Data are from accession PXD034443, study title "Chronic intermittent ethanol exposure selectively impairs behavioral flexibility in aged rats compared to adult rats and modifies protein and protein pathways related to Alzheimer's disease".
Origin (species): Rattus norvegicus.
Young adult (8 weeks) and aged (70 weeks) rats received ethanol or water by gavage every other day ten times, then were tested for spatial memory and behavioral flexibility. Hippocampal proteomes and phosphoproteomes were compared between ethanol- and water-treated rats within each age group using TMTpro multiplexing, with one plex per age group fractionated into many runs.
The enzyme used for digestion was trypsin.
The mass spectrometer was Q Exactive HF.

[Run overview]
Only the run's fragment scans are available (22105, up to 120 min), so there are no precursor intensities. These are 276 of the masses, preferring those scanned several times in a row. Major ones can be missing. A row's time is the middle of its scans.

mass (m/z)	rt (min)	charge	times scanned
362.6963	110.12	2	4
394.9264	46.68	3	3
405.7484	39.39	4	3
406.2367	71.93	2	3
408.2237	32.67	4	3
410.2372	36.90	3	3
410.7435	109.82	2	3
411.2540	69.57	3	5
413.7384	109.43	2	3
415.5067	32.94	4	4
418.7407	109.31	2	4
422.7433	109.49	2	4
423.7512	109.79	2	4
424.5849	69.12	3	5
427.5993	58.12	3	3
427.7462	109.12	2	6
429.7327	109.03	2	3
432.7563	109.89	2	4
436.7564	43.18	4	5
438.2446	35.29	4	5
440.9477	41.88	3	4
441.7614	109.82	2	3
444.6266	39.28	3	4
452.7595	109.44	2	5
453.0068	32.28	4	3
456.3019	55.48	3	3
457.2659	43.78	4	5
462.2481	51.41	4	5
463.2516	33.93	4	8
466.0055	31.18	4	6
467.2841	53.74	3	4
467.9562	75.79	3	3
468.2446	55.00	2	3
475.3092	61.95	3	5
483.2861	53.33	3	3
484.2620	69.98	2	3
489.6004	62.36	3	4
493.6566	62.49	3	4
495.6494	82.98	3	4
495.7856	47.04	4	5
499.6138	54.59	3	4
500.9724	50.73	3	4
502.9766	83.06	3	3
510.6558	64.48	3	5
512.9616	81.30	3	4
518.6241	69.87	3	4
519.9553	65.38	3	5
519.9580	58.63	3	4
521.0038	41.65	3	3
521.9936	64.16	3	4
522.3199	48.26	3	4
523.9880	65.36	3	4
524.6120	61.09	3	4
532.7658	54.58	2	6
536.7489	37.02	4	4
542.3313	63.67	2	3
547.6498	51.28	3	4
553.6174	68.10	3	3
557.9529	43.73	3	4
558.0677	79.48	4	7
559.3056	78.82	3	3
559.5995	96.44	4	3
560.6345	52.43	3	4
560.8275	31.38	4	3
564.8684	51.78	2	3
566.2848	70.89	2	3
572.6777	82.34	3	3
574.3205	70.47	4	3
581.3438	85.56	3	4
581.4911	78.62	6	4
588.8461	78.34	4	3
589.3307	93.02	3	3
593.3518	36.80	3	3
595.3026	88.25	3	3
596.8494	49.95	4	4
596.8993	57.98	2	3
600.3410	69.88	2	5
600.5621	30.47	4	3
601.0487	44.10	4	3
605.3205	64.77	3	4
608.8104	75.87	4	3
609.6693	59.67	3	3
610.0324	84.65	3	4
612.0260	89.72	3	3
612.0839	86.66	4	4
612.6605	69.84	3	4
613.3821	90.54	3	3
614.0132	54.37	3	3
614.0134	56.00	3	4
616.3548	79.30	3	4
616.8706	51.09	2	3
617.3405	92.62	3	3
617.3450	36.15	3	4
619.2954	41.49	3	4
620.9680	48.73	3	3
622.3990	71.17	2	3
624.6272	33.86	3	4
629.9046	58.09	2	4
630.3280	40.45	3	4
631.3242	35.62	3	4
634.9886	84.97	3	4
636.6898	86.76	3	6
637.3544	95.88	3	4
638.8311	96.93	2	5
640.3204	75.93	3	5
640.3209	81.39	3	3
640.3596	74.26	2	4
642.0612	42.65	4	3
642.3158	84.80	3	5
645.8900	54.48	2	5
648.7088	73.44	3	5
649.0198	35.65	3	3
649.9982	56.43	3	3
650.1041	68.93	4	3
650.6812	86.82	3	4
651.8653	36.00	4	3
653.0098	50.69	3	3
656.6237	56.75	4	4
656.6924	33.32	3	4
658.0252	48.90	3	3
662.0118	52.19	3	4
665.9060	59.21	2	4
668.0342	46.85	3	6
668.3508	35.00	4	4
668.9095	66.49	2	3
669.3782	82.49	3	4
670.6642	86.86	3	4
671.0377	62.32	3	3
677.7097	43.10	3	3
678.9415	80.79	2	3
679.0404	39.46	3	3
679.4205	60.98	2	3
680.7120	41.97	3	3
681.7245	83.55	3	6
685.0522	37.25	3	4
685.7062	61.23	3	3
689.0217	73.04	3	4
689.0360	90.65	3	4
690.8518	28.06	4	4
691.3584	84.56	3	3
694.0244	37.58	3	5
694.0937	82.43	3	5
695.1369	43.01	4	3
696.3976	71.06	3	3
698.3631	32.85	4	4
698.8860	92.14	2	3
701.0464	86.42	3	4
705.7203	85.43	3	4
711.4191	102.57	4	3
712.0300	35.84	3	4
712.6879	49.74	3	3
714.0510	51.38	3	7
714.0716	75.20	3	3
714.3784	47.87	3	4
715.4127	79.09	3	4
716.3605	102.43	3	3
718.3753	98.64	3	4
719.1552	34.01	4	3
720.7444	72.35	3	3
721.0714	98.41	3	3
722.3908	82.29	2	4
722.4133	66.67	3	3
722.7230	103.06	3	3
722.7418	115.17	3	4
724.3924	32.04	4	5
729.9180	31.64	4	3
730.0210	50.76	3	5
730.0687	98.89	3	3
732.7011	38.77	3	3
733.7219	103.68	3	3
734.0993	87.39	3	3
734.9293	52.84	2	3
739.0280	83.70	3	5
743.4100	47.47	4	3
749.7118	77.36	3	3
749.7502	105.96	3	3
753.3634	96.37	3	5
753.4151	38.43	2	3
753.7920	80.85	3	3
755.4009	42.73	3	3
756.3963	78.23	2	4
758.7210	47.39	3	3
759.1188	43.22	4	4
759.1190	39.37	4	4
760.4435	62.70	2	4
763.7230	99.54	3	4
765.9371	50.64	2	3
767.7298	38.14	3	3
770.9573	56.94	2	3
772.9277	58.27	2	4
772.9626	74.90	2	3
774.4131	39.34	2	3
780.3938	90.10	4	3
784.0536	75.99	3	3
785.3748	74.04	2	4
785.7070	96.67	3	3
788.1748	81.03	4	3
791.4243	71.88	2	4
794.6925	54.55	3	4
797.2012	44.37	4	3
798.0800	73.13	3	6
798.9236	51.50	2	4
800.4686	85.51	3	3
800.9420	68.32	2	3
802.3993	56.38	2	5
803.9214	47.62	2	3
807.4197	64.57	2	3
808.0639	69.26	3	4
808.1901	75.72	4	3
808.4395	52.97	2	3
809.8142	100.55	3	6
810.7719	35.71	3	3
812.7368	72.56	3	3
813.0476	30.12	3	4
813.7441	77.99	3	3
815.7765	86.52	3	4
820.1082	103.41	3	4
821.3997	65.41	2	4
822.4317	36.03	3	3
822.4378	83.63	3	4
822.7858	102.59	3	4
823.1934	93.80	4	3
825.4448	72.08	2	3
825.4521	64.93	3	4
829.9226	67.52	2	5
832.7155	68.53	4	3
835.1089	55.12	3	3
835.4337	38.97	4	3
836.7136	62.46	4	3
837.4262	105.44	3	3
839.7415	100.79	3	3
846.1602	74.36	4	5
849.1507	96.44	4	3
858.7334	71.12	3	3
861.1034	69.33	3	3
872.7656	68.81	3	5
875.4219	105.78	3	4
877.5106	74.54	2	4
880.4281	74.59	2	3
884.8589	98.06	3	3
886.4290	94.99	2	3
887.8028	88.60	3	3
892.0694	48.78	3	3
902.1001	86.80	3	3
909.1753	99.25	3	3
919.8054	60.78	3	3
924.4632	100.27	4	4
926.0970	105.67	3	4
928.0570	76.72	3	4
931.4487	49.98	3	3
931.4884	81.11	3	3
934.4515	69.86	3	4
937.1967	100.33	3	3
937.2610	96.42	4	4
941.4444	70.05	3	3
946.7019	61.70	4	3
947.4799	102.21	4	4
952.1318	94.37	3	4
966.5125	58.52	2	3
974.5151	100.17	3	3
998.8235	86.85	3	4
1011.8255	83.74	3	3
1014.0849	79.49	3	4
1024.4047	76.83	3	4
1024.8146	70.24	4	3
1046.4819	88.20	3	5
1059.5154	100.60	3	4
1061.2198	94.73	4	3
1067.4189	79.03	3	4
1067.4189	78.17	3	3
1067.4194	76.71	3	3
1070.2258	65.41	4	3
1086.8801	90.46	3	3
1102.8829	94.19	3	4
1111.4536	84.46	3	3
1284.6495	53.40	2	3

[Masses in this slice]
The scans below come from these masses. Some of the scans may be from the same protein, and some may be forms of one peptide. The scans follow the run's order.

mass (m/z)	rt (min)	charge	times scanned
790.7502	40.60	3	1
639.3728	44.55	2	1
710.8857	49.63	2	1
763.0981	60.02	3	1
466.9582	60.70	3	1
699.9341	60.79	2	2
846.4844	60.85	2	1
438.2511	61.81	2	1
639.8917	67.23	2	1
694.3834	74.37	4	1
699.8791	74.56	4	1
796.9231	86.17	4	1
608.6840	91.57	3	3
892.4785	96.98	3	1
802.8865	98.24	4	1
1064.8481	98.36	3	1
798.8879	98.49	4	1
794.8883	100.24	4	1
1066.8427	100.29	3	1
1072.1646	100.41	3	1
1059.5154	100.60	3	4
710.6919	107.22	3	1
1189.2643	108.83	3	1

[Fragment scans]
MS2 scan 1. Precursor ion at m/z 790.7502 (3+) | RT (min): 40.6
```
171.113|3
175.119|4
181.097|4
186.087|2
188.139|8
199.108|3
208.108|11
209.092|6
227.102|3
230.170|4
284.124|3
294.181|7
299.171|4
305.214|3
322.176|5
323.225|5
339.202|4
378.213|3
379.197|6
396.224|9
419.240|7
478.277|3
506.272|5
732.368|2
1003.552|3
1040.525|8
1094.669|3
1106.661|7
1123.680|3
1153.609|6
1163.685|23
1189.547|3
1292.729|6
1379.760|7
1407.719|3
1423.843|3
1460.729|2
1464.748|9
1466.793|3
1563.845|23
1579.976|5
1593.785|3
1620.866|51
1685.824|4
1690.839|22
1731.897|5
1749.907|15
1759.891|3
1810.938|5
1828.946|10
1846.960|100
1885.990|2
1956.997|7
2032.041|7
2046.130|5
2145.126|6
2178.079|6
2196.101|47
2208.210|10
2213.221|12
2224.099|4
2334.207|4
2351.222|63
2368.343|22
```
Possible sequences: {"QPIGQPEGPSSEGPGTK[TMTpro]PFR": "99%"}
Annotated peaks: 1846.960 = y15, 1620.866 = y13, 1163.685 = y8, 1563.845 = y12, 1749.907 = y14, 208.108 = b2-H2O, 1828.946 = y15-H2O, 396.224 = b4, 1379.760 = y10, 2032.041 = y17, 1106.661 = y7, 1956.997 = y16-H2O, 419.240 = y3, 1292.729 = y9, 379.197 = b4-NH3, 2145.126 = y18, 209.092 = b2-NH3, 506.272 = b5-H2O, 1731.897 = y14-H2O, 322.176 = b3-NH3, 299.171 = int. IGQ, 175.119 = y1, 339.202 = b3, 227.102 = int. PE, 199.108 = int. PE-CO, 1466.793 = y11, 171.113 = int. IG, 284.124 = int. PEG, 1189.547 = b12-H2O, 378.213 = b4-H2O, 305.214 = cleaved tag, 186.087 = int. GQ, 732.368 = b7-H2O

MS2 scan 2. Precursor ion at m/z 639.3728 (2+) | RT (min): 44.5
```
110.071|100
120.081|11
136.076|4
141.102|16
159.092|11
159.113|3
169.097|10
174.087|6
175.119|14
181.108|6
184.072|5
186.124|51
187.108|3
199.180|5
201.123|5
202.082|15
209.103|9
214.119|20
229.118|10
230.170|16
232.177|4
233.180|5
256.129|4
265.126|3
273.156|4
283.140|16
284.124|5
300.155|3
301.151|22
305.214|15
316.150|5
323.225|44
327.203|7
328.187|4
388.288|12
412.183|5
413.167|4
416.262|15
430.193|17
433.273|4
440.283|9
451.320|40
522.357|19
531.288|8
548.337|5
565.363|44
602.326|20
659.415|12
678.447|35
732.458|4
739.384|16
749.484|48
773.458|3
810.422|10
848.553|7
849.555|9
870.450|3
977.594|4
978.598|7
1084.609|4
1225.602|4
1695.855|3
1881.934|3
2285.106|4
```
Possible sequences: {"NSVEVALNK[TMTpro]": "99%"}
Annotated peaks: 749.484 = y4, 565.363 = y2, 451.320 = y1, 678.447 = y3, 301.151 = b3, 430.193 = b4, 283.140 = b3-H2O, 202.082 = b2, 305.214 = cleaved tag, 848.553 = y5, 174.087 = a2, 284.124 = b3-NH3, 548.337 = y2-NH3, 184.072 = b2-H2O, 412.183 = b4-H2O, 316.150 = int. SVE, 328.187 = int. VEV, 273.156 = a3, 732.458 = y4-NH3, 413.167 = b4-NH3, 977.594 = y6, 300.155 = int. EVA

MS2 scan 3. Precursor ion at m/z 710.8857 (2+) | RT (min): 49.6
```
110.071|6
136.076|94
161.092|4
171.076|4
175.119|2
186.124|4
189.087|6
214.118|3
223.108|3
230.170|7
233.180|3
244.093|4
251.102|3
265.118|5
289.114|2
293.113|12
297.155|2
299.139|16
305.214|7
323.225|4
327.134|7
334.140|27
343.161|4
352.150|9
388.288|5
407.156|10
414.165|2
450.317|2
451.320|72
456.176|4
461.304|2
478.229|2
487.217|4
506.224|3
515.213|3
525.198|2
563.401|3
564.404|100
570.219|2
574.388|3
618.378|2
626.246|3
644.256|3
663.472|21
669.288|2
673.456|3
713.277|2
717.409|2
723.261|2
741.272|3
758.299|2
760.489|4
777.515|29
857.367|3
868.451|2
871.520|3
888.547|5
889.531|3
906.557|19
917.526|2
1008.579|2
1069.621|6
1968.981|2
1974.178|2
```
Possible sequences: {"TSYYENVIK[TMTpro]": "99%"}
Annotated peaks: 564.404 = y2, 136.076 = immonium Y, 451.320 = y1, 777.515 = y4, 334.140 = b3-H2O, 663.472 = y3, 906.557 = y5, 299.139 = int. YY-CO, 293.113 = int. YE, 407.156 = int. YEN, 352.150 = b3, 305.214 = cleaved tag, 327.134 = int. YY, 1069.621 = y6, 189.087 = b2, 888.547 = y5-H2O, 265.118 = int. YE-CO, 244.093 = int. EN, 487.217 = a4, 171.076 = b2-H2O, 186.124 = int. NV-CO, 161.092 = a2, 456.176 = int. YYE, 760.489 = y4-NH3, 343.161 = int. ENV, 506.224 = int. YENV, 214.118 = int. NV, 889.531 = y5-NH3, 251.102 = int. SY, 857.367 = b7, 515.213 = b4, 644.256 = b5, 223.108 = int. SY-CO, 626.246 = b5-H2O, 741.272 = b6-NH3, 570.219 = int. YYEN, 414.165 = int. SYY, 758.299 = b6

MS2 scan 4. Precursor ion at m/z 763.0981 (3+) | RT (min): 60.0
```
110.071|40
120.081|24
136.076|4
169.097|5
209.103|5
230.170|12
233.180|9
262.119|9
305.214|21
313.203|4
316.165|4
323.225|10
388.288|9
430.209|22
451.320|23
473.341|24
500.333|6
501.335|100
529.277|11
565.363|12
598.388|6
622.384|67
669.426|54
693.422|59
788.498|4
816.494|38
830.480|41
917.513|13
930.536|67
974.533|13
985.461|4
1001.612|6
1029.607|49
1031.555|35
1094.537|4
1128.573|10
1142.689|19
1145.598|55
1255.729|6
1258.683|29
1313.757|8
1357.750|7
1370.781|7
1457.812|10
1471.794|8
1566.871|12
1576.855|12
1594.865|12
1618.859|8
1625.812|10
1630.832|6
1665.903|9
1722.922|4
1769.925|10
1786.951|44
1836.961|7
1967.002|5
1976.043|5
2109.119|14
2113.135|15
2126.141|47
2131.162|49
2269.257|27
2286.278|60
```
Possible sequences: {"[TMTpro]-PVPAFNVINGGSHAGNK[TMTpro]": "99%"}
Annotated peaks: 501.335 = b2, 930.536 = b6, 622.384 = y3, 693.422 = y4, 1145.598 = y9, 669.426 = b4, 1029.607 = b7, 1786.951 = y15, 830.480 = y5, 110.071 = immonium H, 816.494 = b5, 1031.555 = y8, 1258.683 = y10, 120.081 = immonium F, 473.341 = a2, 451.320 = y1, 430.209 = int. PAFN, 305.214 = cleaved tag, 1142.689 = b8, 974.533 = y7, 917.513 = y6, 1594.865 = b13, 1566.871 = a13, 1576.855 = b13-H2O, 565.363 = y2, 529.277 = int. PAFNV, 1769.925 = y15-NH3, 1128.573 = y9-NH3, 1457.812 = b12, 262.119 = int. FN, 1665.903 = b14, 1618.859 = y13, 1313.757 = b10, 1471.794 = y12, 1836.961 = b16, 1357.750 = y11, 1370.781 = b11, 1001.612 = a7, 598.388 = b3, 169.097 = int. PA, 209.103 = int. HA, 316.165 = int. PAF, 1722.922 = b15, 788.498 = a5

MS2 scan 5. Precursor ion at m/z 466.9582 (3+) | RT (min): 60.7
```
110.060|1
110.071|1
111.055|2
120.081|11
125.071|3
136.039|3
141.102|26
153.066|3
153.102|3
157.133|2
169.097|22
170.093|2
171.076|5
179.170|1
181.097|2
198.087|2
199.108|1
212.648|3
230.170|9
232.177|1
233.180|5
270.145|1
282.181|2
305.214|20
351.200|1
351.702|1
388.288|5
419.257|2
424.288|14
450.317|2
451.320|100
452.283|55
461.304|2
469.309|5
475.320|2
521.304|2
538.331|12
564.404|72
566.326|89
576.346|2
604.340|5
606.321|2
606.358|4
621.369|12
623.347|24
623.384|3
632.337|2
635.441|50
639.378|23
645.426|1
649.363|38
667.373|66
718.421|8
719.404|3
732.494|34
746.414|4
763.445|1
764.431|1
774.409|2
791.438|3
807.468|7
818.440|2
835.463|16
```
Possible sequences: {"[TMTpro]-FNTPALK[TMTpro]": "99%"}
Annotated peaks: 451.320 = y1, 566.326 = b2, 564.404 = y2, 667.373 = b3, 452.283 = b1, 635.441 = y3, 649.363 = b3-H2O, 732.494 = y4, 141.102 = int. PA-CO, 639.378 = a3, 169.097 = int. PA, 305.214 = cleaved tag, 835.463 = b5, 424.288 = a1, 538.331 = a2, 120.081 = immonium F, 807.468 = a5, 746.414 = b4-H2O, 282.181 = int. PAL, 181.097 = int. TP-H2O, 818.440 = b5-NH3, 199.108 = int. TP, 270.145 = int. TPA, 764.431 = b4

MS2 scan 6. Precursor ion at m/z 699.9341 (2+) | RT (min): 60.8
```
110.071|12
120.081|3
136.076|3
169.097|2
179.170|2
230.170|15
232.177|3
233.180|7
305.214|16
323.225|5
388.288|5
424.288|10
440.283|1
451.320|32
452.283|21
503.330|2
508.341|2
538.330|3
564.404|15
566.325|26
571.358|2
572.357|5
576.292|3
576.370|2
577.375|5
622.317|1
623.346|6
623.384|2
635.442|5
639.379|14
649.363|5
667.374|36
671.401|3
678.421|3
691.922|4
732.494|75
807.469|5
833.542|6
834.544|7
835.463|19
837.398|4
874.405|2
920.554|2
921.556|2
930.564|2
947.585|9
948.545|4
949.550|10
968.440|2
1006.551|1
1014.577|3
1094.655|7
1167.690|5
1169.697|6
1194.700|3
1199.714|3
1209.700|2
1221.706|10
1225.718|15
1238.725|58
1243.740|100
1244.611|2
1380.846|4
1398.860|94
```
Same neutral mass as scan 5, in a different charge state and at about the same time. Shared peaks include scan 5's b1, b2, b3, b5, y1, y2, y3 and y4.
Possible sequences: {"[TMTpro]-FNTPALK[TMTpro]": "99%"}
Annotated peaks: 1398.860 = p, 732.494 = y4, 667.374 = b3, 451.320 = y1, 566.325 = b2, 452.283 = b1, 835.463 = b5, 305.214 = cleaved tag, 564.404 = y2, 639.379 = a3, 424.288 = a1, 947.585 = y6, 834.544 = y5 13C, 833.542 = y5, 635.442 = y3, 649.363 = b3-H2O, 807.469 = a5, 948.545 = b6, 120.081 = immonium F, 538.330 = a2, 921.556 = a6 13C, 920.554 = a6, 930.564 = y6-NH3

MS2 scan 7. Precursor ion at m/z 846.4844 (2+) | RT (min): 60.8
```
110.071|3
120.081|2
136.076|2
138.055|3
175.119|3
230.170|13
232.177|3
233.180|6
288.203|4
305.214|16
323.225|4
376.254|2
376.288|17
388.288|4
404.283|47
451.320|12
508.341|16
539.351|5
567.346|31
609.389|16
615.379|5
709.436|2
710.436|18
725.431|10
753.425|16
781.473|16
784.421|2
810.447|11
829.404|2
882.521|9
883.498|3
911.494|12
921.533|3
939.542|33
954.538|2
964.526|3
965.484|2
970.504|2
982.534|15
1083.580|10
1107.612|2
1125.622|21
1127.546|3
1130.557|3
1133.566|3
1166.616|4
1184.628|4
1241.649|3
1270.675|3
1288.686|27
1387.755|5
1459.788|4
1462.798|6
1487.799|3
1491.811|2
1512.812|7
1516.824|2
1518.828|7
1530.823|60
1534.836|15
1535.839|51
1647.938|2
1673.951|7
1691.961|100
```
Possible sequences: {"[TMTpro]-VYWGTATTGK[TMTpro]": "99%"}
Annotated peaks: 1691.961 = p, 404.283 = b1, 939.542 = y7, 567.346 = b2, 1288.686 = y9, 1125.622 = y8, 710.436 = y4, 376.288 = a1, 609.389 = y3, 508.341 = y2, 753.425 = b3, 305.214 = cleaved tag, 781.473 = y5, 982.534 = b6, 451.320 = y1, 911.494 = b5, 810.447 = b4, 725.431 = a3, 1083.580 = b7, 882.521 = y6, 539.351 = a2, 1184.628 = b8, 1166.616 = b8-H2O, 883.498 = a5, 1270.675 = y9-H2O, 964.526 = b6-H2O, 1241.649 = b9, 921.533 = y7-H2O, 136.076 = immonium Y, 954.538 = a6, 1107.612 = y8-H2O

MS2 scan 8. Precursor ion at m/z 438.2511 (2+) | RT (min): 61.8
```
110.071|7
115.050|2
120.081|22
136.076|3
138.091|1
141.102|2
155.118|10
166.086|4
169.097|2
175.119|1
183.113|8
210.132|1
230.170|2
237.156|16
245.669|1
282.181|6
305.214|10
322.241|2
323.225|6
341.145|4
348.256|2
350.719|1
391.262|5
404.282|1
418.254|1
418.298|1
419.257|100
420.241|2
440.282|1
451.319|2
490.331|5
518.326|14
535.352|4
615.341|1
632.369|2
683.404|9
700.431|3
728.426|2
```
Possible sequences: unknown

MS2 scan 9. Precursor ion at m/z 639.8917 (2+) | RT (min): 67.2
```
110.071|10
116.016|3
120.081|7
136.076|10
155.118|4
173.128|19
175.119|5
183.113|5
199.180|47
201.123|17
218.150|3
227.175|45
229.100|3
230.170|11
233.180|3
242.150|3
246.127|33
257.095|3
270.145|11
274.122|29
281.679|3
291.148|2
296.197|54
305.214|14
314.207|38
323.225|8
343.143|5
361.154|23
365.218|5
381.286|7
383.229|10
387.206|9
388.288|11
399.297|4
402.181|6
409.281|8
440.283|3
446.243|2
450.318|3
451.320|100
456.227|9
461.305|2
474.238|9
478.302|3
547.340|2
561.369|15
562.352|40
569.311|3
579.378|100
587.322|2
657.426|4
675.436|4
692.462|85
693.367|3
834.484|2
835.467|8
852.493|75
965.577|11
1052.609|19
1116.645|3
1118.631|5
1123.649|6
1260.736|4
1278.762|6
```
Possible sequences: {"LLSLC[Carbamidomethyl]LQK[TMTpro]": "99%"}
Annotated peaks: 451.320 = y1, 579.378 = y2, 692.462 = y3, 852.493 = y4, 296.197 = b3-H2O, 199.180 = a2, 227.175 = b2, 562.352 = y2-NH3, 314.207 = b3, 246.127 = int. LC[Carbamidomethyl]-CO, 274.122 = int. LC[Carbamidomethyl], 361.154 = int. SLC[Carbamidomethyl], 1052.609 = y6, 173.128 = int. LS-CO, 201.123 = int. LS, 561.369 = y2-H2O, 305.214 = cleaved tag, 965.577 = y5, 387.206 = int. LC[Carbamidomethyl]L, 474.238 = int. LSLC[Carbamidomethyl], 835.467 = y4-NH3, 409.281 = b4-H2O, 402.181 = int. C[Carbamidomethyl]LQ, 343.143 = int. SLC[Carbamidomethyl]-H2O, 183.113 = int. LS-H2O, 675.436 = y3-NH3, 569.311 = b5-H2O, 242.150 = int. LQ, 587.322 = b5, 834.484 = y4-H2O

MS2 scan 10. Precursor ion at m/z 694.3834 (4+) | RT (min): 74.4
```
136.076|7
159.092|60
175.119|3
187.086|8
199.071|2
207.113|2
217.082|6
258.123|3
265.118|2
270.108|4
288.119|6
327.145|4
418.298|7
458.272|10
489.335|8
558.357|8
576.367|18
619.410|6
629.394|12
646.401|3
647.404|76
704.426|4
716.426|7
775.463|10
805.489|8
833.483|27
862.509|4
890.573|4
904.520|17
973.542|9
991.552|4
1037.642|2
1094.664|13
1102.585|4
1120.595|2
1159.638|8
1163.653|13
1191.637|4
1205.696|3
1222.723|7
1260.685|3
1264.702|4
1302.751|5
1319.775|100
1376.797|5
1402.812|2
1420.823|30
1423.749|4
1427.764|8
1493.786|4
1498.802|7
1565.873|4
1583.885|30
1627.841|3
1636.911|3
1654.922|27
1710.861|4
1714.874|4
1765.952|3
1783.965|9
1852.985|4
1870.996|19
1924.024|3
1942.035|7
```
Possible sequences: {"[TMTpro]-LASAWASEAYTPQGFK[TMTpro]PVSR": "99%"}
Annotated peaks: 1319.775 = y9, 647.404 = b4, 159.092 = immonium W, 1583.885 = y11, 1420.823 = y10, 1654.922 = y12, 833.483 = b5, 1870.996 = y14, 576.367 = b3, 904.520 = b6, 1094.664 = y7, 629.394 = b4-H2O, 458.272 = y4, 973.542 = b7-H2O, 1783.965 = y13, 489.335 = b2, 558.357 = b3-H2O, 805.489 = a5, 136.076 = immonium Y, 1222.723 = y8, 418.298 = b1, 1942.035 = y15, 288.119 = int. ASE, 217.082 = int. SE, 619.410 = a4, 1302.751 = y9-NH3, 1191.637 = b9, 1852.985 = y14-H2O, 1102.585 = b8-H2O, 862.509 = int. PQGFK[TMTpro], 991.552 = b7, 890.573 = y5, 270.108 = int. ASE-H2O, 1565.873 = y11-H2O, 258.123 = int. AW, 1765.952 = y13-H2O, 1924.024 = y15-H2O, 1636.911 = y12-H2O, 1205.696 = y8-NH3, 175.119 = y1, 1037.642 = y6, 265.118 = int. YT, 199.071 = int. SE-H2O, 1402.812 = y10-H2O, 1120.595 = b8

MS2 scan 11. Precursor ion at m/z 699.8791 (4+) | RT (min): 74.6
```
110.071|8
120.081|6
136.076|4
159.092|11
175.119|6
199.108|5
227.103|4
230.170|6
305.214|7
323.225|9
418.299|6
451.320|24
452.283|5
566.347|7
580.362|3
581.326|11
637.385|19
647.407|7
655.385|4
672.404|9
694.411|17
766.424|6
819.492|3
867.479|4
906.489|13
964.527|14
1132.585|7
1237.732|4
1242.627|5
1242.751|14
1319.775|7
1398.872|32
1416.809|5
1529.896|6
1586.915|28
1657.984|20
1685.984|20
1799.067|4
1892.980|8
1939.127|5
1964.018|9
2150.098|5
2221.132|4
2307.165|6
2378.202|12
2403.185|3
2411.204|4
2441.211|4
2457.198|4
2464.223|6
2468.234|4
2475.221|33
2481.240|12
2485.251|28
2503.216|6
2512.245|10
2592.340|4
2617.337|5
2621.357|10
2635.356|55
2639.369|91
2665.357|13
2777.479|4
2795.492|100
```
Possible sequences: {"[TMTpro]-LASAWASEAYTPQGFK[TMTpro]PVSR plus a sodium ion in place of a proton (+21.982 Da), site not determined": "40%", "anything else": "60%"}
Annotated peaks: 159.092 = immonium W, 1964.018 = y15, 1892.980 = y14, 647.407 = b4, 1319.775 = y9, 305.214 = cleaved tag, 120.081 = immonium F, 418.299 = b1, 175.119 = y1, 2150.098 = y16, 136.076 = immonium Y, 2221.132 = y17

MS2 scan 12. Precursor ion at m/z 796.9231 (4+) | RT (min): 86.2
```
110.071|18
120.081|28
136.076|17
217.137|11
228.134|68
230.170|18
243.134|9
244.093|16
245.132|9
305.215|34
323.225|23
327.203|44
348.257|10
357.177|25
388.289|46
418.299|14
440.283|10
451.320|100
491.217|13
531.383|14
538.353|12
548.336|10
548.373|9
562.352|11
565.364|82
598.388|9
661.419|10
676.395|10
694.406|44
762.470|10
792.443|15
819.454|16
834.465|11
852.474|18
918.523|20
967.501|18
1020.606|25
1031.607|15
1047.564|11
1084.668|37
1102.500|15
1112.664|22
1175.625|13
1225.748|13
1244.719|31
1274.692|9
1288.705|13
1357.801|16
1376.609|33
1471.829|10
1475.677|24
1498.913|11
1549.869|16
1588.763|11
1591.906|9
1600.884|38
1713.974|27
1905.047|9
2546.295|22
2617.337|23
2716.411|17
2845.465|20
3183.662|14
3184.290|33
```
Possible sequences: {"LNVVEQEK[TMTpro]IDQLMIEMDGTENK[TMTpro]": "99%"}
Annotated peaks: 451.320 = y1, 565.364 = y2, 228.134 = b2, 694.406 = y3, 327.203 = b3, 1600.884 = b11, 305.215 = cleaved tag, 1244.719 = b8, 1713.974 = b12, 357.177 = int. VEQ, 852.474 = y5, 967.501 = y6, 1357.801 = b9, 819.454 = int. EQEK[TMTpro], 834.465 = y5-H2O, 661.419 = int. K[TMTpro]ID, 548.336 = y2-NH3, 676.395 = y3-H2O

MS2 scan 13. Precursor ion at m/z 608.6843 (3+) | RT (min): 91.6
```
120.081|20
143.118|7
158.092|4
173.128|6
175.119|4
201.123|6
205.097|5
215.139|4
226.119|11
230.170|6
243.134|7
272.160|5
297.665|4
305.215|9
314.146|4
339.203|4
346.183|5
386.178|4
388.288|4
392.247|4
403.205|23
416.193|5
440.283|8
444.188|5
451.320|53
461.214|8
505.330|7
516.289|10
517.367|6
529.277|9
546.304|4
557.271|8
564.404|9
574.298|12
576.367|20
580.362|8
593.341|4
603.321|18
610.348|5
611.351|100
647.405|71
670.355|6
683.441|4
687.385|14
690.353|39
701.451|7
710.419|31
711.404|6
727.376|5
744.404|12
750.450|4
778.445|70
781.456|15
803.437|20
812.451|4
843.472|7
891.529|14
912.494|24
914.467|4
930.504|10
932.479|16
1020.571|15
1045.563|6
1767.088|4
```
Possible sequences: {"FGANAILGVSLAVC[Carbamidomethyl]K[TMTpro]": "99%"}
Annotated peaks: 611.351 = y2, 451.320 = y1, 710.419 = y3, 912.494 = b10-H2O, 120.081 = immonium F, 781.456 = y4, 687.385 = b7, 744.404 = b8, 574.298 = b6, 930.504 = b10, 305.215 = cleaved tag, 461.214 = b5, 557.271 = b6-NH3, 843.472 = b9, 670.355 = b7-NH3, 205.097 = b2, 272.160 = int. SLA, 727.376 = b8-NH3, 444.188 = b5-NH3, 546.304 = a6, 593.341 = y2-H2O, 314.146 = int. GANA, 297.665 = y2-NH3²⁺

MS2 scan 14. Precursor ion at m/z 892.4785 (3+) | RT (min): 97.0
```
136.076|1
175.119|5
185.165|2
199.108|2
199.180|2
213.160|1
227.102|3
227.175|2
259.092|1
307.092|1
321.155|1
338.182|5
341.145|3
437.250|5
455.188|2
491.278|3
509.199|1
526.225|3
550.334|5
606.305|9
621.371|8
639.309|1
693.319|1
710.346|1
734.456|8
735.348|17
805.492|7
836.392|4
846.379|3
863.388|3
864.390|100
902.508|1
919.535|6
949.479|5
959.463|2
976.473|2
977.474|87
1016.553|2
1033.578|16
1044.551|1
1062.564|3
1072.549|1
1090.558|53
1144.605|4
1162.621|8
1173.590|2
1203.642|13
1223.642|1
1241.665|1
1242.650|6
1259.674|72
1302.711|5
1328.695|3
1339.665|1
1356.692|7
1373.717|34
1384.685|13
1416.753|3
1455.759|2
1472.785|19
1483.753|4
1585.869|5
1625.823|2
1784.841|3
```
Possible sequences: {"[TMTpro]-GEDEELLIVNPENNALALVYR": "99%"}
Annotated peaks: 864.390 = b5, 977.474 = b6, 1259.674 = y11, 1090.558 = b7, 1373.717 = y12, 1472.785 = y13, 735.348 = b4, 1033.578 = y9, 1203.642 = b8, 606.305 = b3, 734.456 = y6, 621.371 = y5, 1162.621 = y10, 1356.692 = y12-NH3, 805.492 = y7, 919.535 = y8, 1242.650 = y11-NH3, 949.479 = a6, 1302.711 = b9, 338.182 = y2, 437.250 = y3, 175.119 = y1, 1585.869 = y14, 550.334 = y4, 836.392 = a5, 1144.605 = y10-H2O, 1062.564 = a7, 846.379 = b5-H2O, 491.278 = b2, 1416.753 = b10, 526.225 = int. PENNA, 341.145 = int. NPE, 227.102 = int. PE, 1455.759 = y13-NH3, 199.108 = int. PE-CO, 1016.553 = y9-NH3, 199.180 = int. LL-CO, 185.165 = int. IV-CO, 959.463 = b6-H2O, 455.188 = int. NPEN, 227.175 = int. LL, 1625.823 = b12-NH3, 321.155 = y2-NH3, 213.160 = int. IV, 1072.549 = b7-H2O, 259.092 = int. EE, 639.309 = int. PENNAL, 1241.665 = y11-H2O, 136.076 = immonium Y, 902.508 = y8-NH3

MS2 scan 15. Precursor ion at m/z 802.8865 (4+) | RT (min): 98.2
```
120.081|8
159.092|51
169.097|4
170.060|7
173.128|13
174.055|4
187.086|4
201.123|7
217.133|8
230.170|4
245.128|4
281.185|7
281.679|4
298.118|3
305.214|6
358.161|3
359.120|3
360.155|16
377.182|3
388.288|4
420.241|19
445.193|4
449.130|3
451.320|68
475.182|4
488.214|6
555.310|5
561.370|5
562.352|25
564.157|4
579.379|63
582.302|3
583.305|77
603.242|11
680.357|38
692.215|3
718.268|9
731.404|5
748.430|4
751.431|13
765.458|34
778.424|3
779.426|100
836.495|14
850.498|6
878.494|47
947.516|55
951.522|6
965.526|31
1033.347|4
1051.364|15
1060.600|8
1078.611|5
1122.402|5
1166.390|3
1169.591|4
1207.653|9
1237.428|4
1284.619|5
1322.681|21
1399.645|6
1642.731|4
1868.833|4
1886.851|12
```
Possible sequences: {"[TMTpro]-DYPVVSIEDPFDQDDW[Dioxidation]DAWQK[TMTpro]": "90%"}
Annotated peaks: 779.426 = b4, 583.305 = b2, 451.320 = y1, 579.379 = y2, 947.516 = b6-H2O, 159.092 = immonium W, 878.494 = b5, 680.357 = b3, 765.458 = y3, 965.526 = b6, 562.352 = y2-NH3, 1322.681 = b9, 420.241 = b1, 360.155 = int. DPF, 836.495 = y4, 173.128 = int. SI-CO, 751.431 = a4, 1886.851 = y12, 603.242 = int. PFDQD, 1207.653 = b8, 718.268 = int. PFDQDD, 217.133 = int. PF-CO, 120.081 = immonium F, 1060.600 = b7-H2O, 201.123 = int. SI, 951.522 = y5, 1399.645 = y8, 488.214 = int. PFDQ, 850.498 = a5, 305.214 = cleaved tag, 561.370 = y2-H2O, 1078.611 = b7, 1284.619 = y7, 555.310 = a2, 1169.591 = y6, 748.430 = y3-NH3, 281.679 = y2-NH3²⁺, 1868.833 = y12-H2O, 475.182 = int. DPFD, 245.128 = int. PF, 1642.731 = y10, 445.193 = int. SIED, 564.157 = int. DDW[Dioxidation]D, 358.161 = int. IED, 449.130 = int. DDW[Dioxidation], 359.120 = int. DQD

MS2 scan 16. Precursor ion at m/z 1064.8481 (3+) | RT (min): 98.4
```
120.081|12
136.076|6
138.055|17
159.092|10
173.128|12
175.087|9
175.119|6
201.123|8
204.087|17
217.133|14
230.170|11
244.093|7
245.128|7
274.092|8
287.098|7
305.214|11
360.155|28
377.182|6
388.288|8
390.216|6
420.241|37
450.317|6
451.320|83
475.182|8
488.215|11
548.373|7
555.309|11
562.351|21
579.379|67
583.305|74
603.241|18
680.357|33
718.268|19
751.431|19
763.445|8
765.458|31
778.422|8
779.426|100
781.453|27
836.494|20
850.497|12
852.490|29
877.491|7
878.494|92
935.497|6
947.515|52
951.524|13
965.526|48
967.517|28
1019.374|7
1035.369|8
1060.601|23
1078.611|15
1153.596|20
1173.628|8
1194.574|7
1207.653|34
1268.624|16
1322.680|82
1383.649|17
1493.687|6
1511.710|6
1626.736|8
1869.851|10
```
Compared with scan 15, the neutral mass is about 15.99 Da lighter. Shared peaks include scan 15's b4, b5, b6, b7, b8, b9, y1 and y2. Shifted by that mass: that scan's y6 to 1153.596, y7 to 1268.624, y8 to 1383.649, y10 to 1626.736.
Possible sequences: {"[TMTpro]-DYPVVSIEDPFDQDDWDAW[Oxidation]QK[TMTpro]": "55%", "[TMTpro]-DYPVVSIEDPFDQDDW[Oxidation]DAWQK[TMTpro]": "15%", "anything else": "30%"}
The site of the modification is ambiguous.
Annotated peaks for the first candidate: 779.426 = b4, 878.494 = b5, 451.320 = y1, 1322.680 = b9, 583.305 = b2, 579.379 = y2, 947.515 = b6-H2O, 965.526 = b6, 420.241 = b1, 1207.653 = b8, 680.357 = b3, 852.490 = y4, 360.155 = int. DPF, 967.517 = y5, 781.453 = y3, 1060.601 = b7-H2O, 562.351 = y2-NH3, 1153.596 = y6, 718.268 = int. PFDQDD, 751.431 = a4, 603.241 = int. PFDQD, 1383.649 = y8, 1268.624 = y7, 1078.611 = b7, 217.133 = int. PF-CO, 120.081 = immonium F, 850.497 = a5, 173.128 = int. SI-CO, 488.215 = int. PFDQ, 305.214 = cleaved tag, 555.309 = a2, 159.092 = immonium W, 763.445 = y3-H2O, 475.182 = int. DPFD, 201.123 = int. SI, 1626.736 = y10, 245.128 = int. PF, 244.093 = int. DQ, 1493.687 = y9-H2O, 136.076 = immonium Y, 1511.710 = y9

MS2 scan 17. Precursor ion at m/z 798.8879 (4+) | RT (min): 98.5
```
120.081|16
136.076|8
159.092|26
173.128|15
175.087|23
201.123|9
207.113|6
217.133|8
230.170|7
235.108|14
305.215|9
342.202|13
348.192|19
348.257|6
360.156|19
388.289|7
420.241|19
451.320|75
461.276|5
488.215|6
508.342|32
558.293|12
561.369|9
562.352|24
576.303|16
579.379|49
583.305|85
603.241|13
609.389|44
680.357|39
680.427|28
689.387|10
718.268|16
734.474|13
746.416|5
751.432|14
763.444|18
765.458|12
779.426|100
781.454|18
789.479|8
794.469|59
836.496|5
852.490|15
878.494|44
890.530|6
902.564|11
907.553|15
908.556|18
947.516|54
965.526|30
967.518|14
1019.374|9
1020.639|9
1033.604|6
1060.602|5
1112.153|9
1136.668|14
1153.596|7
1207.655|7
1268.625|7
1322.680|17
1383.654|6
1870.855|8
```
Relative to scan 15, the neutral mass is about 15.99 Da lighter. Recurring here: that scan's b3, b4, b5, b6, b8, b9, y1 and y2. Moved by the same mass: scan 15's y6 to 1153.596, y7 to 1268.625, y8 to 1383.654, y12 to 1870.855.
Possible sequences: {"[TMTpro]-DYPVVSIEDPFDQDDWDAW[Oxidation]QK[TMTpro]": "70%", "anything else": "30%"}
Annotated peaks: 779.426 = b4, 583.305 = b2, 451.320 = y1, 947.516 = b6-H2O, 579.379 = y2, 878.494 = b5, 680.357 = b3, 965.526 = b6, 159.092 = immonium W, 562.352 = y2-NH3, 420.241 = b1, 360.156 = int. DPF, 781.454 = y3, 763.444 = y3-H2O, 1322.680 = b9, 718.268 = int. PFDQDD, 120.081 = immonium F, 173.128 = int. SI-CO, 852.490 = y4, 751.432 = a4, 967.518 = y5, 603.241 = int. PFDQD, 201.123 = int. SI, 305.215 = cleaved tag, 561.369 = y2-H2O, 1870.855 = y12, 136.076 = immonium Y, 1268.625 = y7, 1153.596 = y6, 1207.655 = b8, 1383.654 = y8, 488.215 = int. PFDQ, 1060.602 = b7-H2O

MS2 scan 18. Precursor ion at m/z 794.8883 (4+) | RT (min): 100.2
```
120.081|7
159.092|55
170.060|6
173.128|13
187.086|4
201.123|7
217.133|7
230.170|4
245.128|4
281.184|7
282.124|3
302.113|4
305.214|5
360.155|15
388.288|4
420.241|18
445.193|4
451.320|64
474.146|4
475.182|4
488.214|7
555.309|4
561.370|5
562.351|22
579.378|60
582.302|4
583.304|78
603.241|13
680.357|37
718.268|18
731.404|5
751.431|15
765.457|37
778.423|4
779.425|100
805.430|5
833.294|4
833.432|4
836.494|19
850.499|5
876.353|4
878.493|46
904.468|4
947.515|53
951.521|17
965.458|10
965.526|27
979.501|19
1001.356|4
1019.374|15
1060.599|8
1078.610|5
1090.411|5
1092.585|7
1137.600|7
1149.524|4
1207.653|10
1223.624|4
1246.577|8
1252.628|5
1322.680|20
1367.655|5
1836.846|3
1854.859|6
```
Against scan 15, the neutral mass is about 31.99 Da lighter. The peaks in common include that scan's b7, b8, b9, y1, y2, y3, y4 and y5. Moved by the same mass: that scan's y6 to 1137.600, y7 to 1252.628, y8 to 1367.655, y12 to 1854.859.
Possible sequences: {"[TMTpro]-DYPVVSIEDPFDQDDWDAWQK[TMTpro]": "99%"}
Annotated peaks: 779.425 = b4, 583.304 = b2, 451.320 = y1, 579.378 = y2, 159.092 = immonium W, 947.515 = b6-H2O, 878.493 = b5, 765.457 = y3, 680.357 = b3, 965.526 = b6, 562.351 = y2-NH3, 1322.680 = b9, 836.494 = y4, 420.241 = b1, 718.268 = int. PFDQDD, 951.521 = y5, 360.155 = int. DPF, 751.431 = a4, 173.128 = int. SI-CO, 603.241 = int. PFDQD, 1207.653 = b8, 1060.599 = b7-H2O, 201.123 = int. SI, 1137.600 = y6, 488.214 = int. PFDQ, 120.081 = immonium F, 217.133 = int. PF-CO, 1854.859 = y12, 850.499 = a5, 1367.655 = y8, 1078.610 = b7, 1252.628 = y7, 305.214 = cleaved tag, 561.370 = y2-H2O, 475.182 = int. DPFD, 555.309 = a2, 245.128 = int. PF, 445.193 = int. SIED, 474.146 = int. DQDD, 302.113 = int. DW, 1836.846 = y12-H2O

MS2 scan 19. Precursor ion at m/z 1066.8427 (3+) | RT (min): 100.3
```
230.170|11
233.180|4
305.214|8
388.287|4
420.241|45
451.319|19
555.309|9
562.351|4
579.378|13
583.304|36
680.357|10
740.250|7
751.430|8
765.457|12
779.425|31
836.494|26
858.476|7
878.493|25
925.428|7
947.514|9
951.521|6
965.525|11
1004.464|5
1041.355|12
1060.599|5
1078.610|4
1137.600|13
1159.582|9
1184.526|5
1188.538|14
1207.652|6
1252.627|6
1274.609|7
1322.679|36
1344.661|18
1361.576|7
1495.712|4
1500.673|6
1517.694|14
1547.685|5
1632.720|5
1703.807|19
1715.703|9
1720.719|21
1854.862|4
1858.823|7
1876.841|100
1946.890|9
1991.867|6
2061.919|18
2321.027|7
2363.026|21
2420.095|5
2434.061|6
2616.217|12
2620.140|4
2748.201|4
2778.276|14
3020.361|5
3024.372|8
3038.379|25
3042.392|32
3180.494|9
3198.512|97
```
Against scan 18, the neutral mass is about 21.98 Da heavier. Shared peaks include scan 18's b9, y1, y2, y3, y4, y5, y6 and y7. Shifted by that mass: that scan's y12 to 1876.841.
Possible sequences: {"[TMTpro]-DYPVVSIEDPFDQDDWDAWQK[TMTpro], carrying a sodium ion in place of a proton (+21.982 Da) at an undetermined site": "90%"}
Annotated peaks: 1876.841 = y12, 3198.512 = p, 420.241 = b1, 583.304 = b2, 1322.679 = b9, 779.425 = b4, 836.494 = y4, 878.493 = b5, 2363.026 = b17, 451.319 = y1, 1703.807 = b12, 2061.919 = b15, 1137.600 = y6, 579.378 = y2, 2616.217 = y19, 765.457 = y3, 965.525 = b6, 680.357 = b3, 1946.890 = b14, 555.309 = a2, 947.514 = b6-H2O, 751.430 = a4, 305.214 = cleaved tag, 2321.027 = y16, 1858.823 = y12-H2O, 740.250 = int. PFD[Cation:Na]QDD, 1207.652 = b8, 1991.867 = y13, 2434.061 = b18, 1252.627 = y7, 951.521 = y5, 1632.720 = y10, 2420.095 = y17, 1060.599 = b7-H2O, 2620.140 = b19, 2748.201 = b20, 1495.712 = y9, 1078.610 = b7, 562.351 = y2-NH3

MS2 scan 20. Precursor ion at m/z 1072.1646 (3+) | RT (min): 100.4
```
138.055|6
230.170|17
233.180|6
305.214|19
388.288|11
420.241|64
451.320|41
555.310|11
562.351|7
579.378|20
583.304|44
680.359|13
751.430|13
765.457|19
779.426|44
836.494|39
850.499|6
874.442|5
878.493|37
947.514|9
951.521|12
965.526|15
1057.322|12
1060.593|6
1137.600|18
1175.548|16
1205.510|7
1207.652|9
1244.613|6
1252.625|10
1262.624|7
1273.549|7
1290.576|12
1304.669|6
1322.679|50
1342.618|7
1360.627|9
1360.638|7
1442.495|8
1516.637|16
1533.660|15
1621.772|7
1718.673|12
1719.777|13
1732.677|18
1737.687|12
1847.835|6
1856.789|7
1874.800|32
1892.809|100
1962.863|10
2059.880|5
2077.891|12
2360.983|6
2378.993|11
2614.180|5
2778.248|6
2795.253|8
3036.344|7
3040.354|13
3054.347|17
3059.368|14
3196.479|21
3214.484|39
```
Against scan 18, the neutral mass is about 37.95 Da heavier. The peaks in common include that scan's b9, y1, y2, y3, y4, y5, y6 and y7. Shifted by that mass: that scan's y12 to 1892.809.
Possible sequences: {"[TMTpro]-DYPVVSIEDPFDQDDWDAWQK[TMTpro] and a calcium ion in place of two protons (+37.947 Da), position not fixed by the fragments": "90%"}
Annotated peaks: 1892.809 = y12, 420.241 = b1, 1322.679 = b9, 779.426 = b4, 583.304 = b2, 451.320 = y1, 836.494 = y4, 3214.484 = p, 878.493 = b5, 1874.800 = y12-H2O, 579.378 = y2, 765.457 = y3, 305.214 = cleaved tag, 1137.600 = y6, 965.526 = b6, 751.430 = a4, 680.359 = b3, 1719.777 = b12, 951.521 = y5, 2077.891 = b15, 2378.993 = b17, 555.310 = a2, 1252.625 = y7, 1962.863 = b14, 1207.652 = b8, 947.514 = b6-H2O, 2795.253 = y20, 562.351 = y2-NH3, 1847.835 = b13, 2360.983 = b17-H2O, 850.499 = a5, 1060.593 = b7-H2O, 1304.669 = b9-H2O, 2614.180 = y19-H2O, 2059.880 = b15-H2O

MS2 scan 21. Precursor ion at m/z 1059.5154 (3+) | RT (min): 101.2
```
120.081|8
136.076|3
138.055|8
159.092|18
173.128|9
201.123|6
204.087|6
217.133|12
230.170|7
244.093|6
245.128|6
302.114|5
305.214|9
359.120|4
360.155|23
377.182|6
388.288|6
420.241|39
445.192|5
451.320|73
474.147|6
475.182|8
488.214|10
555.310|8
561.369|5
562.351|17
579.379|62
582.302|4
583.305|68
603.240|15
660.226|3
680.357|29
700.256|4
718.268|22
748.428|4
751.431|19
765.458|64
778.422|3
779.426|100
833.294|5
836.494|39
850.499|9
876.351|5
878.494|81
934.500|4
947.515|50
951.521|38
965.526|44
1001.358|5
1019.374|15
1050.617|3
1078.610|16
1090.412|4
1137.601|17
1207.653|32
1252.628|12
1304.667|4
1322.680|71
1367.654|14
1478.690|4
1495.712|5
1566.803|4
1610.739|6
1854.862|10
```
The same neutral mass as scan 18, at another charge. Recurring here: scan 18's y2, y3, y4, y5, y6, y7, y8 and y12.
Possible sequences: {"[TMTpro]-DYPVVSIEDPFDQDDWDAWQK[TMTpro]": "99%"}
Annotated peaks: 779.426 = b4, 878.494 = b5, 451.320 = y1, 1322.680 = b9, 583.305 = b2, 765.458 = y3, 579.379 = y2, 947.515 = b6-H2O, 965.526 = b6, 420.241 = b1, 836.494 = y4, 951.521 = y5, 1207.653 = b8, 680.357 = b3, 360.155 = int. DPF, 718.268 = int. PFDQDD, 751.431 = a4, 159.092 = immonium W, 562.351 = y2-NH3, 1137.601 = y6, 1078.610 = b7, 603.240 = int. PFDQD, 1367.654 = y8, 217.133 = int. PF-CO, 1252.628 = y7, 1854.862 = y12, 488.214 = int. PFDQ, 173.128 = int. SI-CO, 850.499 = a5, 305.214 = cleaved tag, 555.310 = a2, 475.182 = int. DPFD, 120.081 = immonium F, 245.128 = int. PF, 201.123 = int. SI, 1610.739 = y10, 474.147 = int. DQDD, 244.093 = int. DQ, 561.369 = y2-H2O, 1495.712 = y9, 445.192 = int. SIED, 302.114 = int. DW, 359.120 = int. DQD, 1304.667 = b9-H2O, 1566.803 = b11, 1478.690 = y9-NH3, 934.500 = y5-NH3, 748.428 = y3-NH3, 136.076 = immonium Y, 1050.617 = a7

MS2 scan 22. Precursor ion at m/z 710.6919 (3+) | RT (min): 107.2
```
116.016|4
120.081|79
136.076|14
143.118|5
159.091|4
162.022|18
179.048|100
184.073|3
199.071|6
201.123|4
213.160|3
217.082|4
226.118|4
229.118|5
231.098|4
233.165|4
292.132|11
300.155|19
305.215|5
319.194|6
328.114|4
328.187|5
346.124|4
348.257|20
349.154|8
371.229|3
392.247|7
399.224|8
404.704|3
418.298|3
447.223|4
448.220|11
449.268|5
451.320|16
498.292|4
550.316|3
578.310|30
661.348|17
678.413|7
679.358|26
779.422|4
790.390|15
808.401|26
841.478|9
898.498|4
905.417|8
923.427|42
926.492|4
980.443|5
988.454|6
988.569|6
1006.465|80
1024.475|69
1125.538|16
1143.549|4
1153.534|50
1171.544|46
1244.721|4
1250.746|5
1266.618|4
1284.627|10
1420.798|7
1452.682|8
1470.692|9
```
Possible sequences: {"[TMTpro]-SGETEDTFIADLVVGLC[Carbamidomethyl]": "99%"}
Annotated peaks: 179.048 = y1, 1006.465 = b7-H2O, 120.081 = immonium F, 1024.475 = b7, 1153.534 = b8-H2O, 1171.544 = b8, 923.427 = b6, 578.310 = b3, 679.358 = b4, 808.401 = b5, 300.155 = int. IAD, 661.348 = b4-H2O, 790.390 = b5-H2O, 292.132 = y2, 448.220 = y4, 1284.627 = b9, 1470.692 = b11, 1452.682 = b11-H2O, 399.224 = int. ADLV, 905.417 = b6-H2O, 349.154 = y3, 392.247 = b1, 199.071 = int. DT-H2O, 229.118 = int. DL, 305.215 = cleaved tag, 328.187 = int. DLV, 449.268 = b2, 346.124 = int. TED, 201.123 = int. DL-CO, 447.223 = int. FIAD, 231.098 = int. ET, 1143.549 = a8, 1266.618 = b9-H2O, 328.114 = int. TED-H2O, 217.082 = int. DT, 550.316 = a3, 213.160 = int. LV

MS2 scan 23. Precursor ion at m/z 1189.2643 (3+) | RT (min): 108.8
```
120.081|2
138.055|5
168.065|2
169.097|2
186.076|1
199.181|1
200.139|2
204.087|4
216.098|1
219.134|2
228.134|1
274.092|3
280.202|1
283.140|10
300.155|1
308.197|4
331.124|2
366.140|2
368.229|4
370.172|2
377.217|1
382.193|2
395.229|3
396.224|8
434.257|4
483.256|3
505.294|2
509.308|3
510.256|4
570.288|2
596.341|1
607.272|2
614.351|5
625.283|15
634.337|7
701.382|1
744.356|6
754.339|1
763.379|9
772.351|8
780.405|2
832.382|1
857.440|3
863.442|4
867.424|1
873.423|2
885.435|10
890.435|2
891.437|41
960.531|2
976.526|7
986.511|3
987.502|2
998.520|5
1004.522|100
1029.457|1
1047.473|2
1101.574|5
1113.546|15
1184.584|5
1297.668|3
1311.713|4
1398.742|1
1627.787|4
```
Possible sequences: {"[TMTpro]-EAEEQLPPLSDDFLLDALSQDFSSPANILS": "90%"}
Annotated peaks: 1004.522 = b6, 891.437 = b5, 625.283 = int. PPLSDD, 283.140 = int. PAN, 763.379 = b4, 396.224 = int. PANI, 976.526 = a6, 634.337 = b3, 614.351 = y6, 1101.574 = b7, 1311.713 = b9, 863.442 = a5, 308.197 = int. LPP, 510.256 = int. PPLSD, 434.257 = b1, 509.308 = int. PANIL, 986.511 = b6-H2O, 395.229 = int. PPLS, 505.294 = b2, 120.081 = immonium F, 200.139 = int. NI-CO, 331.124 = int. SQD, 370.172 = int. SPAN, 987.502 = b6-NH3, 873.423 = b5-H2O, 169.097 = int. PA, 219.134 = y2, 228.134 = int. NI, 701.382 = y7, 1398.742 = b10, 216.098 = int. SQ, 596.341 = y6-H2O, 300.155 = int. LDA

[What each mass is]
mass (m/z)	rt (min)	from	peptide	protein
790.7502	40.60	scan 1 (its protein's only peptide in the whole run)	QPIGQPEGPSSEGPGTK[TMTpro]PFR	Reps2 (rests on one peptide)
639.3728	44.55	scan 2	NSVEVALNK[TMTpro]	Yars1
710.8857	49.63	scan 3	TSYYENVIK[TMTpro]	Yars1
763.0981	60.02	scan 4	[TMTpro]-PVPAFNVINGGSHAGNK[TMTpro]	Eno1 (or a close relative)
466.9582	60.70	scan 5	[TMTpro]-FNTPALK[TMTpro]	Yars1
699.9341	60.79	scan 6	[TMTpro]-FNTPALK[TMTpro]	Yars1
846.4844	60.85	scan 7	[TMTpro]-VYWGTATTGK[TMTpro]	Yars1
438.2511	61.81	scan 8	unlabelled	-
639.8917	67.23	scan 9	LLSLC[Carbamidomethyl]LQK[TMTpro]	Stk39
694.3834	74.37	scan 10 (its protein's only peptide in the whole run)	[TMTpro]-LASAWASEAYTPQGFK[TMTpro]PVSR	Cox7a2l (rests on one peptide)
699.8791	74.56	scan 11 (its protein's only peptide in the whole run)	[TMTpro]-LASAWASEAYTPQGFK[TMTpro]PVSR and a sodium ion in place of a proton (+21.982 Da), position not fixed by the fragments (only a guess)	Cox7a2l, if the peptide is right (rests on one peptide)
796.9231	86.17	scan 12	LNVVEQEK[TMTpro]IDQLMIEMDGTENK[TMTpro]	Eno1
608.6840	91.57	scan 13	FGANAILGVSLAVC[Carbamidomethyl]K[TMTpro]	Eno1 (or a close relative)
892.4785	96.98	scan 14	[TMTpro]-GEDEELLIVNPENNALALVYR	Ogfod1
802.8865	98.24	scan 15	[TMTpro]-DYPVVSIEDPFDQDDW[Dioxidation]DAWQK[TMTpro]	Eno1
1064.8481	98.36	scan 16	[TMTpro]-DYPVVSIEDPFDQDDWDAW[Oxidation]QK[TMTpro] (uncertain)	Eno1, if the peptide is right
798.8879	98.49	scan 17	[TMTpro]-DYPVVSIEDPFDQDDWDAW[Oxidation]QK[TMTpro] (uncertain)	Eno1, if the peptide is right
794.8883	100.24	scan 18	[TMTpro]-DYPVVSIEDPFDQDDWDAWQK[TMTpro]	Eno1
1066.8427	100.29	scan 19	[TMTpro]-DYPVVSIEDPFDQDDWDAWQK[TMTpro], carrying a sodium ion in place of a proton (+21.982 Da) at an undetermined site	Eno1
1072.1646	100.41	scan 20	[TMTpro]-DYPVVSIEDPFDQDDWDAWQK[TMTpro], carrying a calcium ion in place of two protons (+37.947 Da) at an undetermined site	Eno1
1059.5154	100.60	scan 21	[TMTpro]-DYPVVSIEDPFDQDDWDAWQK[TMTpro]	Eno1
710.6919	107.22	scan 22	[TMTpro]-SGETEDTFIADLVVGLC[Carbamidomethyl]	Eno1 (or a close relative)
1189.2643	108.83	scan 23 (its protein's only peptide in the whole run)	[TMTpro]-EAEEQLPPLSDDFLLDALSQDFSSPANILS	Cast (rests on one peptide)

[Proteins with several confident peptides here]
- Scans 2, 3, 5, 6 and 7: 4 peptides of Tyrosine--tRNA ligase, cytoplasmic (Yars1, Q4KM49). These scans cover residues 38-47, 94-102, 311-319 and 328-334 of its 528 residues.
- Scans 4, 12, 13, 15, 18, 19, 20, 21 and 22: 5 peptides of Alpha-enolase (Eno1, P04764). These scans cover residues 82-103, 106-120, 146-162, 286-306 and 373-389 of its 434 residues. 3 of the peptides could also come from a close relative. Scans 16 and 17 may belong here too.